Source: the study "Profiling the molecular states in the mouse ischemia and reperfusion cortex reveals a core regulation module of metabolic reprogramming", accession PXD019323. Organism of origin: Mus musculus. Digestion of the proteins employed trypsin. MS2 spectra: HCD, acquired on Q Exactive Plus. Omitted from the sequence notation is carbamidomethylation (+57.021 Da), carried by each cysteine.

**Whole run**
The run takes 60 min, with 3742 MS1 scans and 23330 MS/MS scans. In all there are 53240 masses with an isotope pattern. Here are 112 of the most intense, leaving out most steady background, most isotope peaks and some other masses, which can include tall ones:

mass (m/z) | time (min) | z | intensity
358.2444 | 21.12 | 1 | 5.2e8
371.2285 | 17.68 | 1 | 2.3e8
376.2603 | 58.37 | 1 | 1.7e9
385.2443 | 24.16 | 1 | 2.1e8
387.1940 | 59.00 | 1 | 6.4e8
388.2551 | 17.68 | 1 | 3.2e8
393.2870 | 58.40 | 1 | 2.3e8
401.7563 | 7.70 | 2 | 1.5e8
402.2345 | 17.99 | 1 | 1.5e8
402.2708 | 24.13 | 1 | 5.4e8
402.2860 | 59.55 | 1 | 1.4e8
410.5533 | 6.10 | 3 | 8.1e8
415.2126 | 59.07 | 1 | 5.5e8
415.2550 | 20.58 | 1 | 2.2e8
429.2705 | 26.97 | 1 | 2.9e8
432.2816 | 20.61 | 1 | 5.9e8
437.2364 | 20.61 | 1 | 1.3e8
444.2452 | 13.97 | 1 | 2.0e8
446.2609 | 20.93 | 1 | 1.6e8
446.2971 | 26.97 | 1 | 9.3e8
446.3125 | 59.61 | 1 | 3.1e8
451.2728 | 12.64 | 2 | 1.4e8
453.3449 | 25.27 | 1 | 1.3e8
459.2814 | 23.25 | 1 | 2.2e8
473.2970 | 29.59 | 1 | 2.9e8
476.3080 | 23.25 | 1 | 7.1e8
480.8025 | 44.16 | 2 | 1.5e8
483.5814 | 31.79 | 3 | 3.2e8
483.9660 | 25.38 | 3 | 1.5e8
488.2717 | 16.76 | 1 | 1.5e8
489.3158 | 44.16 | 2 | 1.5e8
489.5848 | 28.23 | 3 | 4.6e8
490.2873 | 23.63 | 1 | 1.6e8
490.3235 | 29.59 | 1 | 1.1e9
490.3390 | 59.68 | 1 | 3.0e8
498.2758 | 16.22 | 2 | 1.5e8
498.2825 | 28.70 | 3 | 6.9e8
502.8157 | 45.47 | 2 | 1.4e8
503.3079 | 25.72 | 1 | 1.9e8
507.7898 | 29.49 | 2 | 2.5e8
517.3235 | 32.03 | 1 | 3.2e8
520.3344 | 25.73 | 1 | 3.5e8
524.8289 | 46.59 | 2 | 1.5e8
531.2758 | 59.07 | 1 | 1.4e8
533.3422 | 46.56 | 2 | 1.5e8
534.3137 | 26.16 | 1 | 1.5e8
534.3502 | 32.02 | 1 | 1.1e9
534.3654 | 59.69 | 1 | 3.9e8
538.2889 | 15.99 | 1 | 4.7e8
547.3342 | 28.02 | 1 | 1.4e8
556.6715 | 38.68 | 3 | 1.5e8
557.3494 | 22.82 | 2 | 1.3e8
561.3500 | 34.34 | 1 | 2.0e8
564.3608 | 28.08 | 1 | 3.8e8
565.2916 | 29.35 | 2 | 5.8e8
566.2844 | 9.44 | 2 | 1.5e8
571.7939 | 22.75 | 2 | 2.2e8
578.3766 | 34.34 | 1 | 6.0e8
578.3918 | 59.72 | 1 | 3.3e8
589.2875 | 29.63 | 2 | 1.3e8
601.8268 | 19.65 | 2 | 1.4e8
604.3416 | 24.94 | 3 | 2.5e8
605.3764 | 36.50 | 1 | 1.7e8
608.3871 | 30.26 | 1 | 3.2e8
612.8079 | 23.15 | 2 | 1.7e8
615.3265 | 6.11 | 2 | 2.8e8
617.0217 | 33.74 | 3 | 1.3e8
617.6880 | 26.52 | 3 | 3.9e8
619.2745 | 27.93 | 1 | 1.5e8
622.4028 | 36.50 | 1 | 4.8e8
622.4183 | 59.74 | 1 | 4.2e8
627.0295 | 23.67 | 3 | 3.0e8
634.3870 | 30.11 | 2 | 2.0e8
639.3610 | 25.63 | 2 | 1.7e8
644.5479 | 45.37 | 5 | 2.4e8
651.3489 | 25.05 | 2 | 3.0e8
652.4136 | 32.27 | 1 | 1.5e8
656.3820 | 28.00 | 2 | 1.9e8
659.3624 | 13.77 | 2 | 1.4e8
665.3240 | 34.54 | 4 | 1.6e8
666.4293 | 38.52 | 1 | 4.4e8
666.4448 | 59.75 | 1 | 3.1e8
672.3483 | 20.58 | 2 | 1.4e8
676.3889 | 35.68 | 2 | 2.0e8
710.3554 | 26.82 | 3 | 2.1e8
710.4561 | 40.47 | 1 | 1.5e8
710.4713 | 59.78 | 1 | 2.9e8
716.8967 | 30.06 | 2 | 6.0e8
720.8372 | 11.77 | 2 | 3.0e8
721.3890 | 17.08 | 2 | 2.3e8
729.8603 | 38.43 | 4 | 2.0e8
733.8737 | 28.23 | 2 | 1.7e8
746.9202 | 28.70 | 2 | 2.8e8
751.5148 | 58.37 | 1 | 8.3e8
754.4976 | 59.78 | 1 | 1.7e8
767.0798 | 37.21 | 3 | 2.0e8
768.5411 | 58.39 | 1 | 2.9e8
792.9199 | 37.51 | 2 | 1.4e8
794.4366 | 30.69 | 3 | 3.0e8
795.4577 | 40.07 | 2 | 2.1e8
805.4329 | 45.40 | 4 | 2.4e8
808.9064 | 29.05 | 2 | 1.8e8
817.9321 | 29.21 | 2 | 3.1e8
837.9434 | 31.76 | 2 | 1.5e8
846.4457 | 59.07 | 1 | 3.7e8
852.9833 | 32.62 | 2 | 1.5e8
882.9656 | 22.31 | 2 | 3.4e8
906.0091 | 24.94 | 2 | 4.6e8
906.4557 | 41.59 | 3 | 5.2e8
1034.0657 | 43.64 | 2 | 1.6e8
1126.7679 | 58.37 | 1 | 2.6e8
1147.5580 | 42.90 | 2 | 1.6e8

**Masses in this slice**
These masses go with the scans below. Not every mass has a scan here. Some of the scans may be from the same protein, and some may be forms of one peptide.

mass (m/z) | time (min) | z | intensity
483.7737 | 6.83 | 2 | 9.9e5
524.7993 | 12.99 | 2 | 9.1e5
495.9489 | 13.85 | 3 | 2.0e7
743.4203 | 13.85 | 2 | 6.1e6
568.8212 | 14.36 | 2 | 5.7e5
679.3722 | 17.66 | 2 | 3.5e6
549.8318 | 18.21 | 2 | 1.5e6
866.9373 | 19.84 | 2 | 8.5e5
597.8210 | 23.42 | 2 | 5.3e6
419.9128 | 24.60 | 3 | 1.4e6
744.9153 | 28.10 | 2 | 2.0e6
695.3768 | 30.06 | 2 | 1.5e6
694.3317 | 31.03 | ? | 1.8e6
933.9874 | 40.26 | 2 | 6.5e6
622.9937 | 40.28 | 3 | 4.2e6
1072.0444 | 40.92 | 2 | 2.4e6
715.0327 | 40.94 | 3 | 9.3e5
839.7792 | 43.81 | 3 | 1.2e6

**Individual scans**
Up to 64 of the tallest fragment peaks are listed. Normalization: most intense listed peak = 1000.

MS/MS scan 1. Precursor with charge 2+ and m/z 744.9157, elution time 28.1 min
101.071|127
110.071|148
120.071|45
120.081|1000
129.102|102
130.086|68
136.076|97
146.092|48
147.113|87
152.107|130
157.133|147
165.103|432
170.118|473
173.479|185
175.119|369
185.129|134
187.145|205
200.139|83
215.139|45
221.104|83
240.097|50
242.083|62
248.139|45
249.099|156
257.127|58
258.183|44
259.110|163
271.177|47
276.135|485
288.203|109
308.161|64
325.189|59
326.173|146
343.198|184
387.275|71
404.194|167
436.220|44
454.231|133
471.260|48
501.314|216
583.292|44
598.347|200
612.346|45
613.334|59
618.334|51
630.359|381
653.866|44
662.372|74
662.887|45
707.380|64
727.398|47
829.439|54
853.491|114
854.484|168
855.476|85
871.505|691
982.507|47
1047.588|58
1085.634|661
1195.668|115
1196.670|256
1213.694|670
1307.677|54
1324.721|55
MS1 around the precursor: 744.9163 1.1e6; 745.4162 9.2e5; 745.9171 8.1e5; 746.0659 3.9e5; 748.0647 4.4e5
ID: FQQK[+86.0368]QIENVLR
Estimated confidence: 90%
Other candidates: -
Source protein: Eukaryotic translation initiation factor 2 subunit 2 (Eif2s2, Q99L45)
What each peak is: y1 at 175.12 | y2 at 288.20 | y3 at 387.28 | y4 at 501.31 | y5 at 630.36 | y7 at 871.51 | y8 at 1085.63 | y9 at 1213.69 | b2 at 276.14 | b3 at 404.19 | y2-17 at 271.18 | y5-18 at 612.35 | y5-17 at 613.33 | y7-18 at 853.49 | y7-17 at 854.48 | y9-17 at 1196.67 | y9-18^2 at 598.35 | y10-17 at 1324.72 | y10-18^2 at 662.37 | b2-17 at 259.11 | a2 at 248.14 | internal QQ at 257.13 | internal QK[+86.0368] at 343.20 | internal QQK[+86.0368] at 471.26 | imm(Q) at 101.07 | imm(F) at 120.08

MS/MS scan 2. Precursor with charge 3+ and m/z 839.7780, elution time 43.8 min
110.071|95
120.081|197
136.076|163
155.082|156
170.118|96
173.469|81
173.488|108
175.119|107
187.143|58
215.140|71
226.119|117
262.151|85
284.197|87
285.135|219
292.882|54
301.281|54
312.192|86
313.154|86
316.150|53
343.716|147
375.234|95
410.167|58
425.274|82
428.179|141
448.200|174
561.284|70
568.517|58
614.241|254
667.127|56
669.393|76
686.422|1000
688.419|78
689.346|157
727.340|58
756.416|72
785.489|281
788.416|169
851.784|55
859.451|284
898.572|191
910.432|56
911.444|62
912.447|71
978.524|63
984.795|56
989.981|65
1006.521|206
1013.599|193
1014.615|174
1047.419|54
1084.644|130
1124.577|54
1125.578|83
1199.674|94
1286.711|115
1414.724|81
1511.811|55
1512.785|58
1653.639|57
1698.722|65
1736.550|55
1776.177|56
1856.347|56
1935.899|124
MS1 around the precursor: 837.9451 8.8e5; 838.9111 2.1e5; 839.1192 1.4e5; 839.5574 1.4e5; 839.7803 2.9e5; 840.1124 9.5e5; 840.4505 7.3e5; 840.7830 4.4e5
ID: FHYLQVAFPGASDADLVPK[+86.0368]LSR
Estimated confidence: 90%
Other candidates: -
Source protein: ArfGAP with dual PH domains 1 (Adap1, E9PY16)
What each peak is: y1 at 175.12 | y2 at 262.15 | y3 at 375.23 | y5 at 686.42 | y5^2 at 343.72 | y6 at 785.49 | y7 at 898.57 | y8 at 1013.60 | y9 at 1084.64 | y10 at 1199.67 | y11 at 1286.71 | y14 at 1511.81 | y14^2 at 756.42 | b2 at 285.14 | b3 at 448.20 | b4 at 561.28 | b5 at 689.35 | b6 at 788.42 | b7 at 859.45 | b8 at 1006.52 | y5-17 at 669.39 | a8 at 978.52 | internal PG at 155.08 | internal PGA at 226.12 | internal PK[+86.0368]-28 at 284.20 | internal PK[+86.0368] at 312.19 | internal PGAS at 313.15 | internal PGASD at 428.18 | imm(H) at 110.07 | imm(F) at 120.08 | imm(Y) at 136.08

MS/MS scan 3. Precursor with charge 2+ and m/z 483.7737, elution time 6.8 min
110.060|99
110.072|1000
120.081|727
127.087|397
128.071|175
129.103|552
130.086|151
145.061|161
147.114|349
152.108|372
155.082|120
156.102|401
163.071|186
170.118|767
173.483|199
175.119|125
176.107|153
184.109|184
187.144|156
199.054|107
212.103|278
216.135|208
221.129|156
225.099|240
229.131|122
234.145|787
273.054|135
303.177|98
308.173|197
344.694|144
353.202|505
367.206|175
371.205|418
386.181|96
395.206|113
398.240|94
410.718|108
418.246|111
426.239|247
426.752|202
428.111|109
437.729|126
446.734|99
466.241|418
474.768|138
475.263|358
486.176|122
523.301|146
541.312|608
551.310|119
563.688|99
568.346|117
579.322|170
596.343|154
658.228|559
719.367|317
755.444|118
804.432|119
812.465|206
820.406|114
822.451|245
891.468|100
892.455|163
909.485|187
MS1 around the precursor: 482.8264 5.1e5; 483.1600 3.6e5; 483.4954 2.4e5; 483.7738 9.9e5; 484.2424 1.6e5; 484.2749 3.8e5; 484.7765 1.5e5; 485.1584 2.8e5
ID: NPAVK[+86.0368]HSK
Estimated confidence: 80%
Other candidates: -
Source protein: Ligand dependent nuclear receptor corepressor (Lcor, A0A571BF12), if the peptide is right
What each peak is: y1 at 147.11 | y2 at 234.15 | y3 at 371.21 | y6 at 755.44 | y7^2 at 426.75 | b2 at 212.10 | b5 at 596.34 | b6^2 at 367.21 | b7^2 at 410.72 | y1-18 at 129.10 | y1-17 at 130.09 | y2-18 at 216.14 | b5-17 at 579.32 | a2 at 184.11 | a5 at 568.35 | parent-18^2 at 474.77 | parent-17^2 at 475.26 | imm(H) at 110.07

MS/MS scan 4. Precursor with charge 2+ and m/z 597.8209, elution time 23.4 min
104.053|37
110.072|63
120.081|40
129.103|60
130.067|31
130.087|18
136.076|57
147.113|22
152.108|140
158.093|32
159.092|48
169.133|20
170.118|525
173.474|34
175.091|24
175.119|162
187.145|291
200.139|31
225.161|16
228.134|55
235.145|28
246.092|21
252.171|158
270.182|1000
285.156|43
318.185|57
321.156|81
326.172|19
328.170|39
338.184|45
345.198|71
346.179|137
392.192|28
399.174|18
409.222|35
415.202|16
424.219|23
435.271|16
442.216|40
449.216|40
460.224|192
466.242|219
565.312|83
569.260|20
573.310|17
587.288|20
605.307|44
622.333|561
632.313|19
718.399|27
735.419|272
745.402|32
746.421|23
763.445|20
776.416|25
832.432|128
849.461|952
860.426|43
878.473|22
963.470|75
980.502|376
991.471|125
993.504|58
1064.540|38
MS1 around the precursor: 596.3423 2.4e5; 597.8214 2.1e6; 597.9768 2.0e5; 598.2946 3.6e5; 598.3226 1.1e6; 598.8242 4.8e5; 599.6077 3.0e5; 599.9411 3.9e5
ID: K[+86.0368]MNLGVGAYR
Estimated confidence: 90%
Other candidates: -
Source protein: Aspartate aminotransferase, mitochondrial (Got2, P05202)
What each peak is: y1 at 175.12 | y2 at 338.18 | y3 at 409.22 | y4 at 466.24 | y5 at 565.31 | y6 at 622.33 | y7 at 735.42 | y8 at 849.46 | y9 at 980.50 | b2 at 346.18 | b3 at 460.22 | b4 at 573.31 | y1-17 at 158.09 | y2-17 at 321.16 | y3-17 at 392.19 | y4-17 at 449.22 | y6-17 at 605.31 | y8-17 at 832.43 | y9-17 at 963.47 | b2-18 at 328.17 | b3-18 at 442.22 | a1 at 187.15 | a2 at 318.19 | internal NL-28 at 200.14 | internal NL at 228.13 | internal MN at 246.09 | internal LGV at 270.18 | internal NLG at 285.16 | imm(M) at 104.05 | imm(Y) at 136.08

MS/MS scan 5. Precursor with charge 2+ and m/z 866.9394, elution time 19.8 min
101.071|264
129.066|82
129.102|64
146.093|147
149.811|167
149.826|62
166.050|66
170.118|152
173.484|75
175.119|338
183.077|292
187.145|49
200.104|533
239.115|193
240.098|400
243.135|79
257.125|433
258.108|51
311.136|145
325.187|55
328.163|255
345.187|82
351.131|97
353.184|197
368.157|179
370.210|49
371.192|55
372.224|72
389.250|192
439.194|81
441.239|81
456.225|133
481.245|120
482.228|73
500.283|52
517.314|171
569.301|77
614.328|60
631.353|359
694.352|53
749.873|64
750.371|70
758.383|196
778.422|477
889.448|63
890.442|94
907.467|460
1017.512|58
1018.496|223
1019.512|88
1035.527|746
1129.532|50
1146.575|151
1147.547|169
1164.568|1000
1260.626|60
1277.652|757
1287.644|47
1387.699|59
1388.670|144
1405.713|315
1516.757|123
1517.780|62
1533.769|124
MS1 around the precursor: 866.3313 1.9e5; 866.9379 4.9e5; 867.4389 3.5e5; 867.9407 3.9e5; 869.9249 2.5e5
ID: AQQQLEQEFNQK[+86.0368]R
Estimated confidence: 90%
Other candidates: -
Source protein: Rab GTPase-binding effector protein 1 (Rabep1, O35551)
What each peak is: y1 at 175.12 | y2 at 389.25 | y3 at 517.31 | y4 at 631.35 | y5 at 778.42 | y6 at 907.47 | y7 at 1035.53 | y8 at 1164.57 | y9 at 1277.65 | y10 at 1405.71 | y11 at 1533.77 | b2 at 200.10 | b3 at 328.16 | b4 at 456.23 | b5 at 569.30 | y2-17 at 372.22 | y3-17 at 500.28 | y4-17 at 614.33 | y6-18 at 889.45 | y6-17 at 890.44 | y7-18 at 1017.51 | y7-17 at 1018.50 | y8-17 at 1147.55 | y9-17 at 1260.63 | y10-18 at 1387.70 | y10-18^2 at 694.35 | y11-17 at 1516.76 | y11-18^2 at 758.38 | b2-17 at 183.08 | b3-17 at 311.14 | b4-17 at 439.19 | internal EQ-18 at 240.10 | internal LE at 243.14 | internal QQ at 257.13 | internal EQ at 258.11 | internal QLE-18 at 353.18 | internal QQL at 370.21 | internal QLE at 371.19 | imm(Q) at 101.07

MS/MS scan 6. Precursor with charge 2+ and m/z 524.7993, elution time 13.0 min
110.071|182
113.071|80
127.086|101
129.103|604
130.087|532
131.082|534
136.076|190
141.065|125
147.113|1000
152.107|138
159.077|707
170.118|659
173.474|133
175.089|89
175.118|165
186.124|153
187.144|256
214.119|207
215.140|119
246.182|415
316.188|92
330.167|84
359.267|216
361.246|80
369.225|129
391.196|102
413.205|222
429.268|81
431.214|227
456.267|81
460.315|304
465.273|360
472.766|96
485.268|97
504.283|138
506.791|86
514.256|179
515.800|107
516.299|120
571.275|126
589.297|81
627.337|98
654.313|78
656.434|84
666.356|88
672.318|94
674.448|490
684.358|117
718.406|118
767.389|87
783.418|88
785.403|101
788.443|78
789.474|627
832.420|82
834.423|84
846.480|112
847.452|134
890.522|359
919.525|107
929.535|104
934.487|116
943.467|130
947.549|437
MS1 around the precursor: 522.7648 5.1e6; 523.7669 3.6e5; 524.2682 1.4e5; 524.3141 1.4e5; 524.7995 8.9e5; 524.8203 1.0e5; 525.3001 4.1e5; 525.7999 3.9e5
ID: TGTDK[+86.0368]TLVK
Estimated confidence: 90%
Other candidates: -
Source protein: Coactosin-like protein (Cotl1, Q9CQI6)
What each peak is: y1 at 147.11 | y2 at 246.18 | y3 at 359.27 | y4 at 460.32 | y5 at 674.45 | y6 at 789.47 | y7 at 890.52 | y8 at 947.55 | b2 at 159.08 | y1-18 at 129.10 | y1-17 at 130.09 | y5-18 at 656.43 | y8-18 at 929.54 | y8-18^2 at 465.27 | b2-18 at 141.07 | b5-18 at 571.28 | b6-18 at 672.32 | b7-18 at 785.40 | a2 at 131.08 | parent-18^2 at 515.80 | internal TL-28 at 187.14 | internal TL at 215.14 | internal K[+86.0368]T at 316.19 | internal DK[+86.0368] at 330.17 | internal TDK[+86.0368]-18 at 413.21 | internal TDK[+86.0368] at 431.21 | parent-18^2+i at 516.30

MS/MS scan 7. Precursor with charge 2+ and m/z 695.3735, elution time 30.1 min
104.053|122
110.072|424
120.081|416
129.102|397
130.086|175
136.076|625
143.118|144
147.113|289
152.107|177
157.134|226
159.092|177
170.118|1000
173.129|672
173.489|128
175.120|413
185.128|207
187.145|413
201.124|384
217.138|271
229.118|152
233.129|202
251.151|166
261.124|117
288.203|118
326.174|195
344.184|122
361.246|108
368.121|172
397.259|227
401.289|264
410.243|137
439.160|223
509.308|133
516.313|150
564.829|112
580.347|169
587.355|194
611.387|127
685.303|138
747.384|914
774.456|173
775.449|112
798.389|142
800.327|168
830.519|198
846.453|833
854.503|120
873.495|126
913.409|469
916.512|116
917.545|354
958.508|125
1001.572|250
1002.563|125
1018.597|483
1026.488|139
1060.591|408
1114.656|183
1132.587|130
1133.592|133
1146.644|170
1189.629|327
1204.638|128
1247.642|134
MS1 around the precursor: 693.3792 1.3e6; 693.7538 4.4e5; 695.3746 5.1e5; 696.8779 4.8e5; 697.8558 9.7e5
ID: SLEK[+86.0368]VCADLIR
Estimated confidence: 90%
Other candidates: -
Source protein: Small ribosomal subunit protein uS10 (Rps20, P60867)
What each peak is: y1 at 175.12 | y2 at 288.20 | y3 at 401.29 | y4 at 516.31 | y5 at 587.36 | y6 at 747.38 | y7 at 846.45 | y8 at 1060.59 | y9 at 1189.63 | b2 at 201.12 | a2 at 173.13

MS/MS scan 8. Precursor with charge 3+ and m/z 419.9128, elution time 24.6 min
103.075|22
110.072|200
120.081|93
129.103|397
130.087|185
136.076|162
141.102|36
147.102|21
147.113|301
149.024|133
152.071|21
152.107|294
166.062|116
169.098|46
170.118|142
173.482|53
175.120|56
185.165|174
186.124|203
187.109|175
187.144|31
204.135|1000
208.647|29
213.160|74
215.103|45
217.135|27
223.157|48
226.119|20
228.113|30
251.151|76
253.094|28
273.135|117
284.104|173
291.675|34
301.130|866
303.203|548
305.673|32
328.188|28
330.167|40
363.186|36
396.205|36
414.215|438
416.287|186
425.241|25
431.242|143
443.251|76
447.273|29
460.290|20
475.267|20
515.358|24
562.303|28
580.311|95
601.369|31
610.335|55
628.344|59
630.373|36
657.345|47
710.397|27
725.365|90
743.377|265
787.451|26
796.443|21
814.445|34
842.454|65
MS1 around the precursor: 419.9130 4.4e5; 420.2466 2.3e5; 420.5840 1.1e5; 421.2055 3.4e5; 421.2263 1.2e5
ID: YHLK[+86.0368]DVIVGK
Estimated confidence: 90%
Other candidates: -
Source protein: Vacuolar protein sorting-associated protein 26A (Vps26a, P40336) (or a close relative)
What each peak is: y1 at 147.11 | y2 at 204.14 | y3 at 303.20 | y3^2 at 152.11 | y4 at 416.29 | y4^2 at 208.65 | y5 at 515.36 | b2 at 301.13 | b3 at 414.22 | b4 at 628.34 | b5 at 743.38 | b6 at 842.45 | y1-18 at 129.10 | y1-17 at 130.09 | y2-18 at 186.12 | y2-17 at 187.11 | b3-18 at 396.21 | b4-18 at 610.34 | b4-18^2 at 305.67 | b5-18 at 725.37 | b5-18^2 at 363.19 | a2 at 273.14 | a6 at 814.45 | internal VI-28 at 185.17 | internal VI at 213.16 | internal DV at 215.10 | internal HL-28 at 223.16 | internal HL at 251.15 | internal DVI at 328.19 | internal K[+86.0368]D at 330.17 | internal LK[+86.0368]D at 443.25 | internal HLK[+86.0368]D at 580.31 | imm(H) at 110.07 | imm(Y) at 136.08

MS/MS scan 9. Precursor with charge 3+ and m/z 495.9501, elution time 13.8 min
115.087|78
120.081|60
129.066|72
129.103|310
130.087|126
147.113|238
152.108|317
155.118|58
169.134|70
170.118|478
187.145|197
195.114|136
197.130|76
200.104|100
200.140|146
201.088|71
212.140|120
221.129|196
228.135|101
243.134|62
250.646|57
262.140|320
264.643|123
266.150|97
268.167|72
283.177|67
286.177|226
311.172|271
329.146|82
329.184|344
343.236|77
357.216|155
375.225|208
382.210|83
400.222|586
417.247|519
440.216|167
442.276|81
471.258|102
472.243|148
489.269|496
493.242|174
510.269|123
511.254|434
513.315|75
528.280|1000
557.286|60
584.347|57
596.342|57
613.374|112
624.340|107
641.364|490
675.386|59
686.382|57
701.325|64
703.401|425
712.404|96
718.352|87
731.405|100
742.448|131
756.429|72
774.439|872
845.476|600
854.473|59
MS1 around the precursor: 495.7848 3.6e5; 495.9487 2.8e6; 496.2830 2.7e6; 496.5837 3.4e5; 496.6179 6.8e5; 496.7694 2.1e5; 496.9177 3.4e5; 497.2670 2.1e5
ID: KAEAQIAAK[+86.0368]NLDK
Estimated confidence: 90%
Other candidates: -
Source protein: Aspartate aminotransferase, mitochondrial (Got2, P05202)
What each peak is: y1 at 147.11 | y2 at 262.14 | y3 at 375.23 | y4 at 489.27 | y5 at 703.40 | y6 at 774.44 | y7 at 845.48 | b2 at 200.14 | b3 at 329.18 | b4 at 400.22 | b5 at 528.28 | b5^2 at 264.64 | b6 at 641.36 | b7 at 712.40 | y1-18 at 129.10 | y1-17 at 130.09 | y3-18 at 357.22 | y4-18 at 471.26 | y4-17 at 472.24 | y6-18 at 756.43 | b3-18 at 311.17 | b4-18 at 382.21 | b5-18 at 510.27 | b5-17 at 511.25 | b6-17 at 624.34 | a6 at 613.37 | internal AQ at 200.10 | internal AE at 201.09 | internal NL at 228.14 | internal AK[+86.0368] at 286.18 | internal EAQ at 329.15

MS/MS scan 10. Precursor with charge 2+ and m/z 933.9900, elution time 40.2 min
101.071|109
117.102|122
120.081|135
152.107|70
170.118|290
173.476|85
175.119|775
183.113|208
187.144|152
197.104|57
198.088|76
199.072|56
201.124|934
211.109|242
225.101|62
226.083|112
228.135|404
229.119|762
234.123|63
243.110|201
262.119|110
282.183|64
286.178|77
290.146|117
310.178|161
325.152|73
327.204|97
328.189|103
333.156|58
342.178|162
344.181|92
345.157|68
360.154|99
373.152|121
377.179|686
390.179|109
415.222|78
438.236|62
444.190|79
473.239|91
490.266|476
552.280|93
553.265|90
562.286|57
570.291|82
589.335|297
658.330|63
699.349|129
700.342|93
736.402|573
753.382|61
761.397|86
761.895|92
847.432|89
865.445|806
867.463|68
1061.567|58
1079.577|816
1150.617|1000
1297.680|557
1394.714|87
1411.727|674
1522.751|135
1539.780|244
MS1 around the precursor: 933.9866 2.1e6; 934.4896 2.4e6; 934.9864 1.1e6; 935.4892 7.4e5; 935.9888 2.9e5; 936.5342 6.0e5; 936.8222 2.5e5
ID: EVVQNFAK[+86.0368]EFVISDR
Estimated confidence: 90%
Other candidates: -
Source protein: Coactosin-like protein (Cotl1, Q9CQI6)
What each peak is: y1 at 175.12 | y2 at 290.15 | y3 at 377.18 | y4 at 490.27 | y5 at 589.34 | y6 at 736.40 | y7 at 865.45 | y8 at 1079.58 | y9 at 1150.62 | y10 at 1297.68 | y11 at 1411.73 | y12 at 1539.78 | b2 at 229.12 | b3 at 328.19 | b5 at 570.29 | y3-17 at 360.15 | y4-17 at 473.24 | y7-18 at 847.43 | y8-18 at 1061.57 | y12-17 at 1522.75 | y12-18^2 at 761.40 | b2-18 at 211.11 | b3-18 at 310.18 | b4-18 at 438.24 | b5-18 at 552.28 | b5-17 at 553.27 | b6-18 at 699.35 | a2 at 201.12 | internal VQ at 228.14 | internal NF-28 at 234.12 | internal QN at 243.11 | internal NF at 262.12 | internal AK[+86.0368] at 286.18 | internal VVQ at 327.20 | internal NFA at 333.16 | internal VQN at 342.18 | internal K[+86.0368]E at 344.18 | internal QNF at 390.18 | internal AK[+86.0368]E at 415.22 | internal FAK[+86.0368]E at 562.29 | imm(Q) at 101.07 | imm(F) at 120.08 | y12-18^2+i at 761.90

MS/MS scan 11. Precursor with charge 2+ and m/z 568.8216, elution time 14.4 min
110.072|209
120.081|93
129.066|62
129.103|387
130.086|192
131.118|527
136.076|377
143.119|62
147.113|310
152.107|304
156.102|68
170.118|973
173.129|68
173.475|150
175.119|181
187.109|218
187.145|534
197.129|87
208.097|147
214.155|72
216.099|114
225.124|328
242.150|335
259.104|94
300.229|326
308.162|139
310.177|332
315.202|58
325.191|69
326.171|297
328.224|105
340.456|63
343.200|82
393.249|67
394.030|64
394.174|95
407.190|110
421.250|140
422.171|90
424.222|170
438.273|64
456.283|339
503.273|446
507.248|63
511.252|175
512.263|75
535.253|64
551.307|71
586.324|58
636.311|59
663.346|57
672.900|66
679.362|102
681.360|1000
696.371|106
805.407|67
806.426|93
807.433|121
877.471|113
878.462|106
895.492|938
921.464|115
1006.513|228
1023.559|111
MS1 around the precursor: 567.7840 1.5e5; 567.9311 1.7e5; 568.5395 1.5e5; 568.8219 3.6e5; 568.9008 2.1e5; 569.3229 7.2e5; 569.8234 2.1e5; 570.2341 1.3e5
ID: IQK[+86.0368]IGSNYK
Estimated confidence: 90%
Other candidates: -
Source protein: Synapsin-3 (Syn3, Q8JZP2)
What each peak is: y1 at 147.11 | y2 at 310.18 | y3 at 424.22 | y4 at 511.25 | y6 at 681.36 | y7 at 895.49 | y8 at 1023.56 | b2 at 242.15 | b3 at 456.28 | y1-18 at 129.10 | y1-17 at 130.09 | y3-17 at 407.19 | y6-18 at 663.35 | y7-18 at 877.47 | y7-17 at 878.46 | y8-17 at 1006.51 | y8-18^2 at 503.27 | b2-17 at 225.12 | b3-18 at 438.27 | a2 at 214.16 | internal GSN at 259.10 | internal K[+86.0368]I-28 at 300.23 | internal QK[+86.0368]-28 at 315.20 | internal K[+86.0368]I at 328.22 | internal QK[+86.0368] at 343.20 | internal GSNY at 422.17 | imm(Y) at 136.08

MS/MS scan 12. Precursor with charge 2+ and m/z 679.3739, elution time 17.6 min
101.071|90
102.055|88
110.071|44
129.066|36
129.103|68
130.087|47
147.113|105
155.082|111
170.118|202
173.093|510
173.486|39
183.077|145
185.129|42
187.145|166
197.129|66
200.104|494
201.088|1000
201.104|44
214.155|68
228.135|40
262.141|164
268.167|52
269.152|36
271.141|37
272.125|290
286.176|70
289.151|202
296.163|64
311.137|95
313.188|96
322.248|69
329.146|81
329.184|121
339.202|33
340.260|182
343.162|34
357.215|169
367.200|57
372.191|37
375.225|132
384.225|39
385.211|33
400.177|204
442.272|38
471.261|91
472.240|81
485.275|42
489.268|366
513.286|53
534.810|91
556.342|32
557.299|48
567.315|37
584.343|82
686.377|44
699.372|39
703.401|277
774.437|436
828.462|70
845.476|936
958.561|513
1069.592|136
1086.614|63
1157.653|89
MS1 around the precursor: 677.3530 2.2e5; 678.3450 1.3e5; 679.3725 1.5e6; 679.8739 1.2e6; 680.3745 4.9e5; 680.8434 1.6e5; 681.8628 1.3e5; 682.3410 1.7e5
Relative to scan 9, the neutral mass is about 128.10 Da lighter. Recurring here: that scan's y1, y2, y3, y4, y5, y6 and y7. Moved by the same mass: scan 9's b3 to 201.09 (b2 here), b4 to 272.13 (b3 here).
ID: AEAQIAAK[+86.0368]NLDK
Estimated confidence: 90%
Other candidates: -
Source protein: Aspartate aminotransferase, mitochondrial (Got2, P05202)
What each peak is: y1 at 147.11 | y2 at 262.14 | y3 at 375.23 | y4 at 489.27 | y5 at 703.40 | y6 at 774.44 | y7 at 845.48 | y8 at 958.56 | y9 at 1086.61 | y10 at 1157.65 | b2 at 201.09 | b3 at 272.13 | y1-18 at 129.10 | y1-17 at 130.09 | y3-18 at 357.22 | y4-18 at 471.26 | y4-17 at 472.24 | y5-17 at 686.38 | y9-17 at 1069.59 | y9-18^2 at 534.81 | b2-18 at 183.08 | a2 at 173.09 | internal IA at 185.13 | internal AQ at 200.10 | internal NL at 228.14 | internal AK[+86.0368] at 286.18 | internal EAQ-18 at 311.14 | internal AQI at 313.19 | internal EAQ at 329.15 | internal K[+86.0368]N at 329.18 | internal NLD at 343.16 | internal AQIA at 384.23 | internal K[+86.0368]NLD at 557.30 | imm(Q) at 101.07 | imm(E) at 102.06

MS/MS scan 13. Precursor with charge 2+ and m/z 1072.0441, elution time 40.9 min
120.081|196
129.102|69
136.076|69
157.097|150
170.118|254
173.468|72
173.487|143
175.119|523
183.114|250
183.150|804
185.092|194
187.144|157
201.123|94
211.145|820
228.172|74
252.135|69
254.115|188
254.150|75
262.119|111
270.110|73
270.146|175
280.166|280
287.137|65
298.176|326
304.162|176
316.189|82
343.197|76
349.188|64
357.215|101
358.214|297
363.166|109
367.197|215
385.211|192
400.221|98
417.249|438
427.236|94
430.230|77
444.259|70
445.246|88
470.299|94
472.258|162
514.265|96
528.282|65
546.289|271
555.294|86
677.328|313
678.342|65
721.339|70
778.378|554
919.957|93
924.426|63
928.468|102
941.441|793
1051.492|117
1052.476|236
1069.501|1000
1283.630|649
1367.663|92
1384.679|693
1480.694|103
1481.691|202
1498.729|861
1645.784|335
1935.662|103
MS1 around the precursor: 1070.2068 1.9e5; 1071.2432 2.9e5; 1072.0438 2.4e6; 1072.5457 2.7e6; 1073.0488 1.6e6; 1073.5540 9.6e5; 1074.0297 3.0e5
ID: ISSPLFNTK[+86.0368]QYTMELER
Estimated confidence: 90%
Other candidates: -
Source protein: UDP-N-acetylglucosamine--peptide N-acetylglucosaminyltransferase 110 kDa subunit (Ogt, Q8CGY8)
What each peak is: y1 at 175.12 | y2 at 304.16 | y3 at 417.25 | y4 at 546.29 | y5 at 677.33 | y6 at 778.38 | y7 at 941.44 | y8 at 1069.50 | y9 at 1283.63 | y10 at 1384.68 | y11 at 1498.73 | y12 at 1645.78 | y14^2 at 928.47 | b2 at 201.12 | b4 at 385.21 | y2-17 at 287.14 | y3-17 at 400.22 | y4-18 at 528.28 | y8-18 at 1051.49 | y8-17 at 1052.48 | y10-17 at 1367.66 | y11-17 at 1481.69 | y14-17^2 at 919.96 | b2-18 at 183.11 | b3-18 at 270.15 | b4-18 at 367.20 | a4 at 357.22 | internal SP-28 at 157.10 | internal PL-28 at 183.15 | internal SP at 185.09 | internal PL at 211.15 | internal FN at 262.12 | internal SPL-18 at 280.17 | internal SPL at 298.18 | internal TK[+86.0368] at 316.19 | internal K[+86.0368]Q at 343.20 | internal PLF at 358.21 | internal FNT at 363.17 | internal NTK[+86.0368] at 430.23 | internal SPLF at 445.25 | internal PLFN at 472.26 | imm(F) at 120.08 | imm(Y) at 136.08

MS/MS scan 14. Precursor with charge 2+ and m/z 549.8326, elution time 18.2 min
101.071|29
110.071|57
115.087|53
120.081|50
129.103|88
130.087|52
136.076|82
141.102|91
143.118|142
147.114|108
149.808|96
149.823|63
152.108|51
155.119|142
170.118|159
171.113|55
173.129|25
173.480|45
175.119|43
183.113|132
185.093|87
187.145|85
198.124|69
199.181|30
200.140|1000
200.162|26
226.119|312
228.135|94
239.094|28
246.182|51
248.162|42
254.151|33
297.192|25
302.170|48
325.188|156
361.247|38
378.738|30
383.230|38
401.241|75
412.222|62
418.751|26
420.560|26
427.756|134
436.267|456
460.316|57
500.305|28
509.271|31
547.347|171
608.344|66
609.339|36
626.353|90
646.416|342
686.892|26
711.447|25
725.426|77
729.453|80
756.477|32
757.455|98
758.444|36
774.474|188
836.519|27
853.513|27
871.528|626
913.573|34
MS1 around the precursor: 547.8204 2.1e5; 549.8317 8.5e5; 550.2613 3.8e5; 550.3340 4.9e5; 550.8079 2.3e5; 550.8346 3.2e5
ID: NIPQVSK[+86.0368]VK
Estimated confidence: 90%
Other candidates: -
Source protein: ArfGAP with dual PH domains 1 (Adap1, E9PY16)
What each peak is: y1 at 147.11 | y2 at 246.18 | y3 at 460.32 | y4 at 547.35 | y5 at 646.42 | y6 at 774.47 | y7 at 871.53 | y7^2 at 436.27 | b2 at 228.14 | b3 at 325.19 | y1-18 at 129.10 | y1-17 at 130.09 | y6-17 at 757.46 | y6-18^2 at 378.74 | y7-18 at 853.51 | y7-17^2 at 427.76 | a2 at 200.14 | a3 at 297.19 | internal PQ-28 at 198.12 | internal PQ at 226.12 | internal SK[+86.0368] at 302.17 | internal VSK[+86.0368]-18 at 383.23 | internal VSK[+86.0368] at 401.24 | internal PQVS at 412.22 | internal PQVSK[+86.0368] at 626.35 | internal PQVSK[+86.0368]V at 725.43 | imm(Q) at 101.07

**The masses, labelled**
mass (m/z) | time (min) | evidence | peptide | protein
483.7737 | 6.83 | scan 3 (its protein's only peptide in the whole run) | NPAVK[+86.0368]HSK (uncertain) | Lcor, if the peptide is right (rests on one peptide)
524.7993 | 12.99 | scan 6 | TGTDK[+86.0368]TLVK | Cotl1
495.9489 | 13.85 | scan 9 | KAEAQIAAK[+86.0368]NLDK | Got2
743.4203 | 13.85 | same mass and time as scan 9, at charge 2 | KAEAQIAAK[+86.0368]NLDK | Got2
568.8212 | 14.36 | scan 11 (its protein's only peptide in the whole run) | IQK[+86.0368]IGSNYK | Syn3 (rests on one peptide)
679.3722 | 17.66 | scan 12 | AEAQIAAK[+86.0368]NLDK | Got2
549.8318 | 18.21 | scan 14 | NIPQVSK[+86.0368]VK | Adap1
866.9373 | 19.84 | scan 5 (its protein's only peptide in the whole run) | AQQQLEQEFNQK[+86.0368]R | Rabep1 (rests on one peptide)
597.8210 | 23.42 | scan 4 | K[+86.0368]MNLGVGAYR | Got2
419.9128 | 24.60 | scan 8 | YHLK[+86.0368]DVIVGK | Vps26a (or a close relative)
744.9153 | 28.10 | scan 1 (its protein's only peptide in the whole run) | FQQK[+86.0368]QIENVLR | Eif2s2 (rests on one peptide)
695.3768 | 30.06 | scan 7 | SLEK[+86.0368]VCADLIR | Rps20
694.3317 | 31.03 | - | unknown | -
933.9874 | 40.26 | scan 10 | EVVQNFAK[+86.0368]EFVISDR | Cotl1
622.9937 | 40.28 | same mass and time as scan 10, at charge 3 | EVVQNFAK[+86.0368]EFVISDR | Cotl1
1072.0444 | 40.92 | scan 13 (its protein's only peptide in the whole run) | ISSPLFNTK[+86.0368]QYTMELER | Ogt (rests on one peptide)
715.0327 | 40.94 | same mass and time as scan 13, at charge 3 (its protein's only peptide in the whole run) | ISSPLFNTK[+86.0368]QYTMELER | Ogt (rests on one peptide)
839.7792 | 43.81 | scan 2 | FHYLQVAFPGASDADLVPK[+86.0368]LSR | Adap1

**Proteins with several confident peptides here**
- Scans 2 and 14: 2 peptides of ArfGAP with dual PH domains 1 (Adap1, E9PY16). These scans cover residues 50-58 and 230-251 of its 374 residues.
- Scans 4, 9 and 12: 3 peptides of Aspartate aminotransferase, mitochondrial (Got2, P05202). These scans cover residues 59-68 and 82-94 of its 430 residues.
- Scans 6 and 10: 2 peptides of Coactosin-like protein (Cotl1, Q9CQI6). These scans cover residues 94-117 of its 142 residues.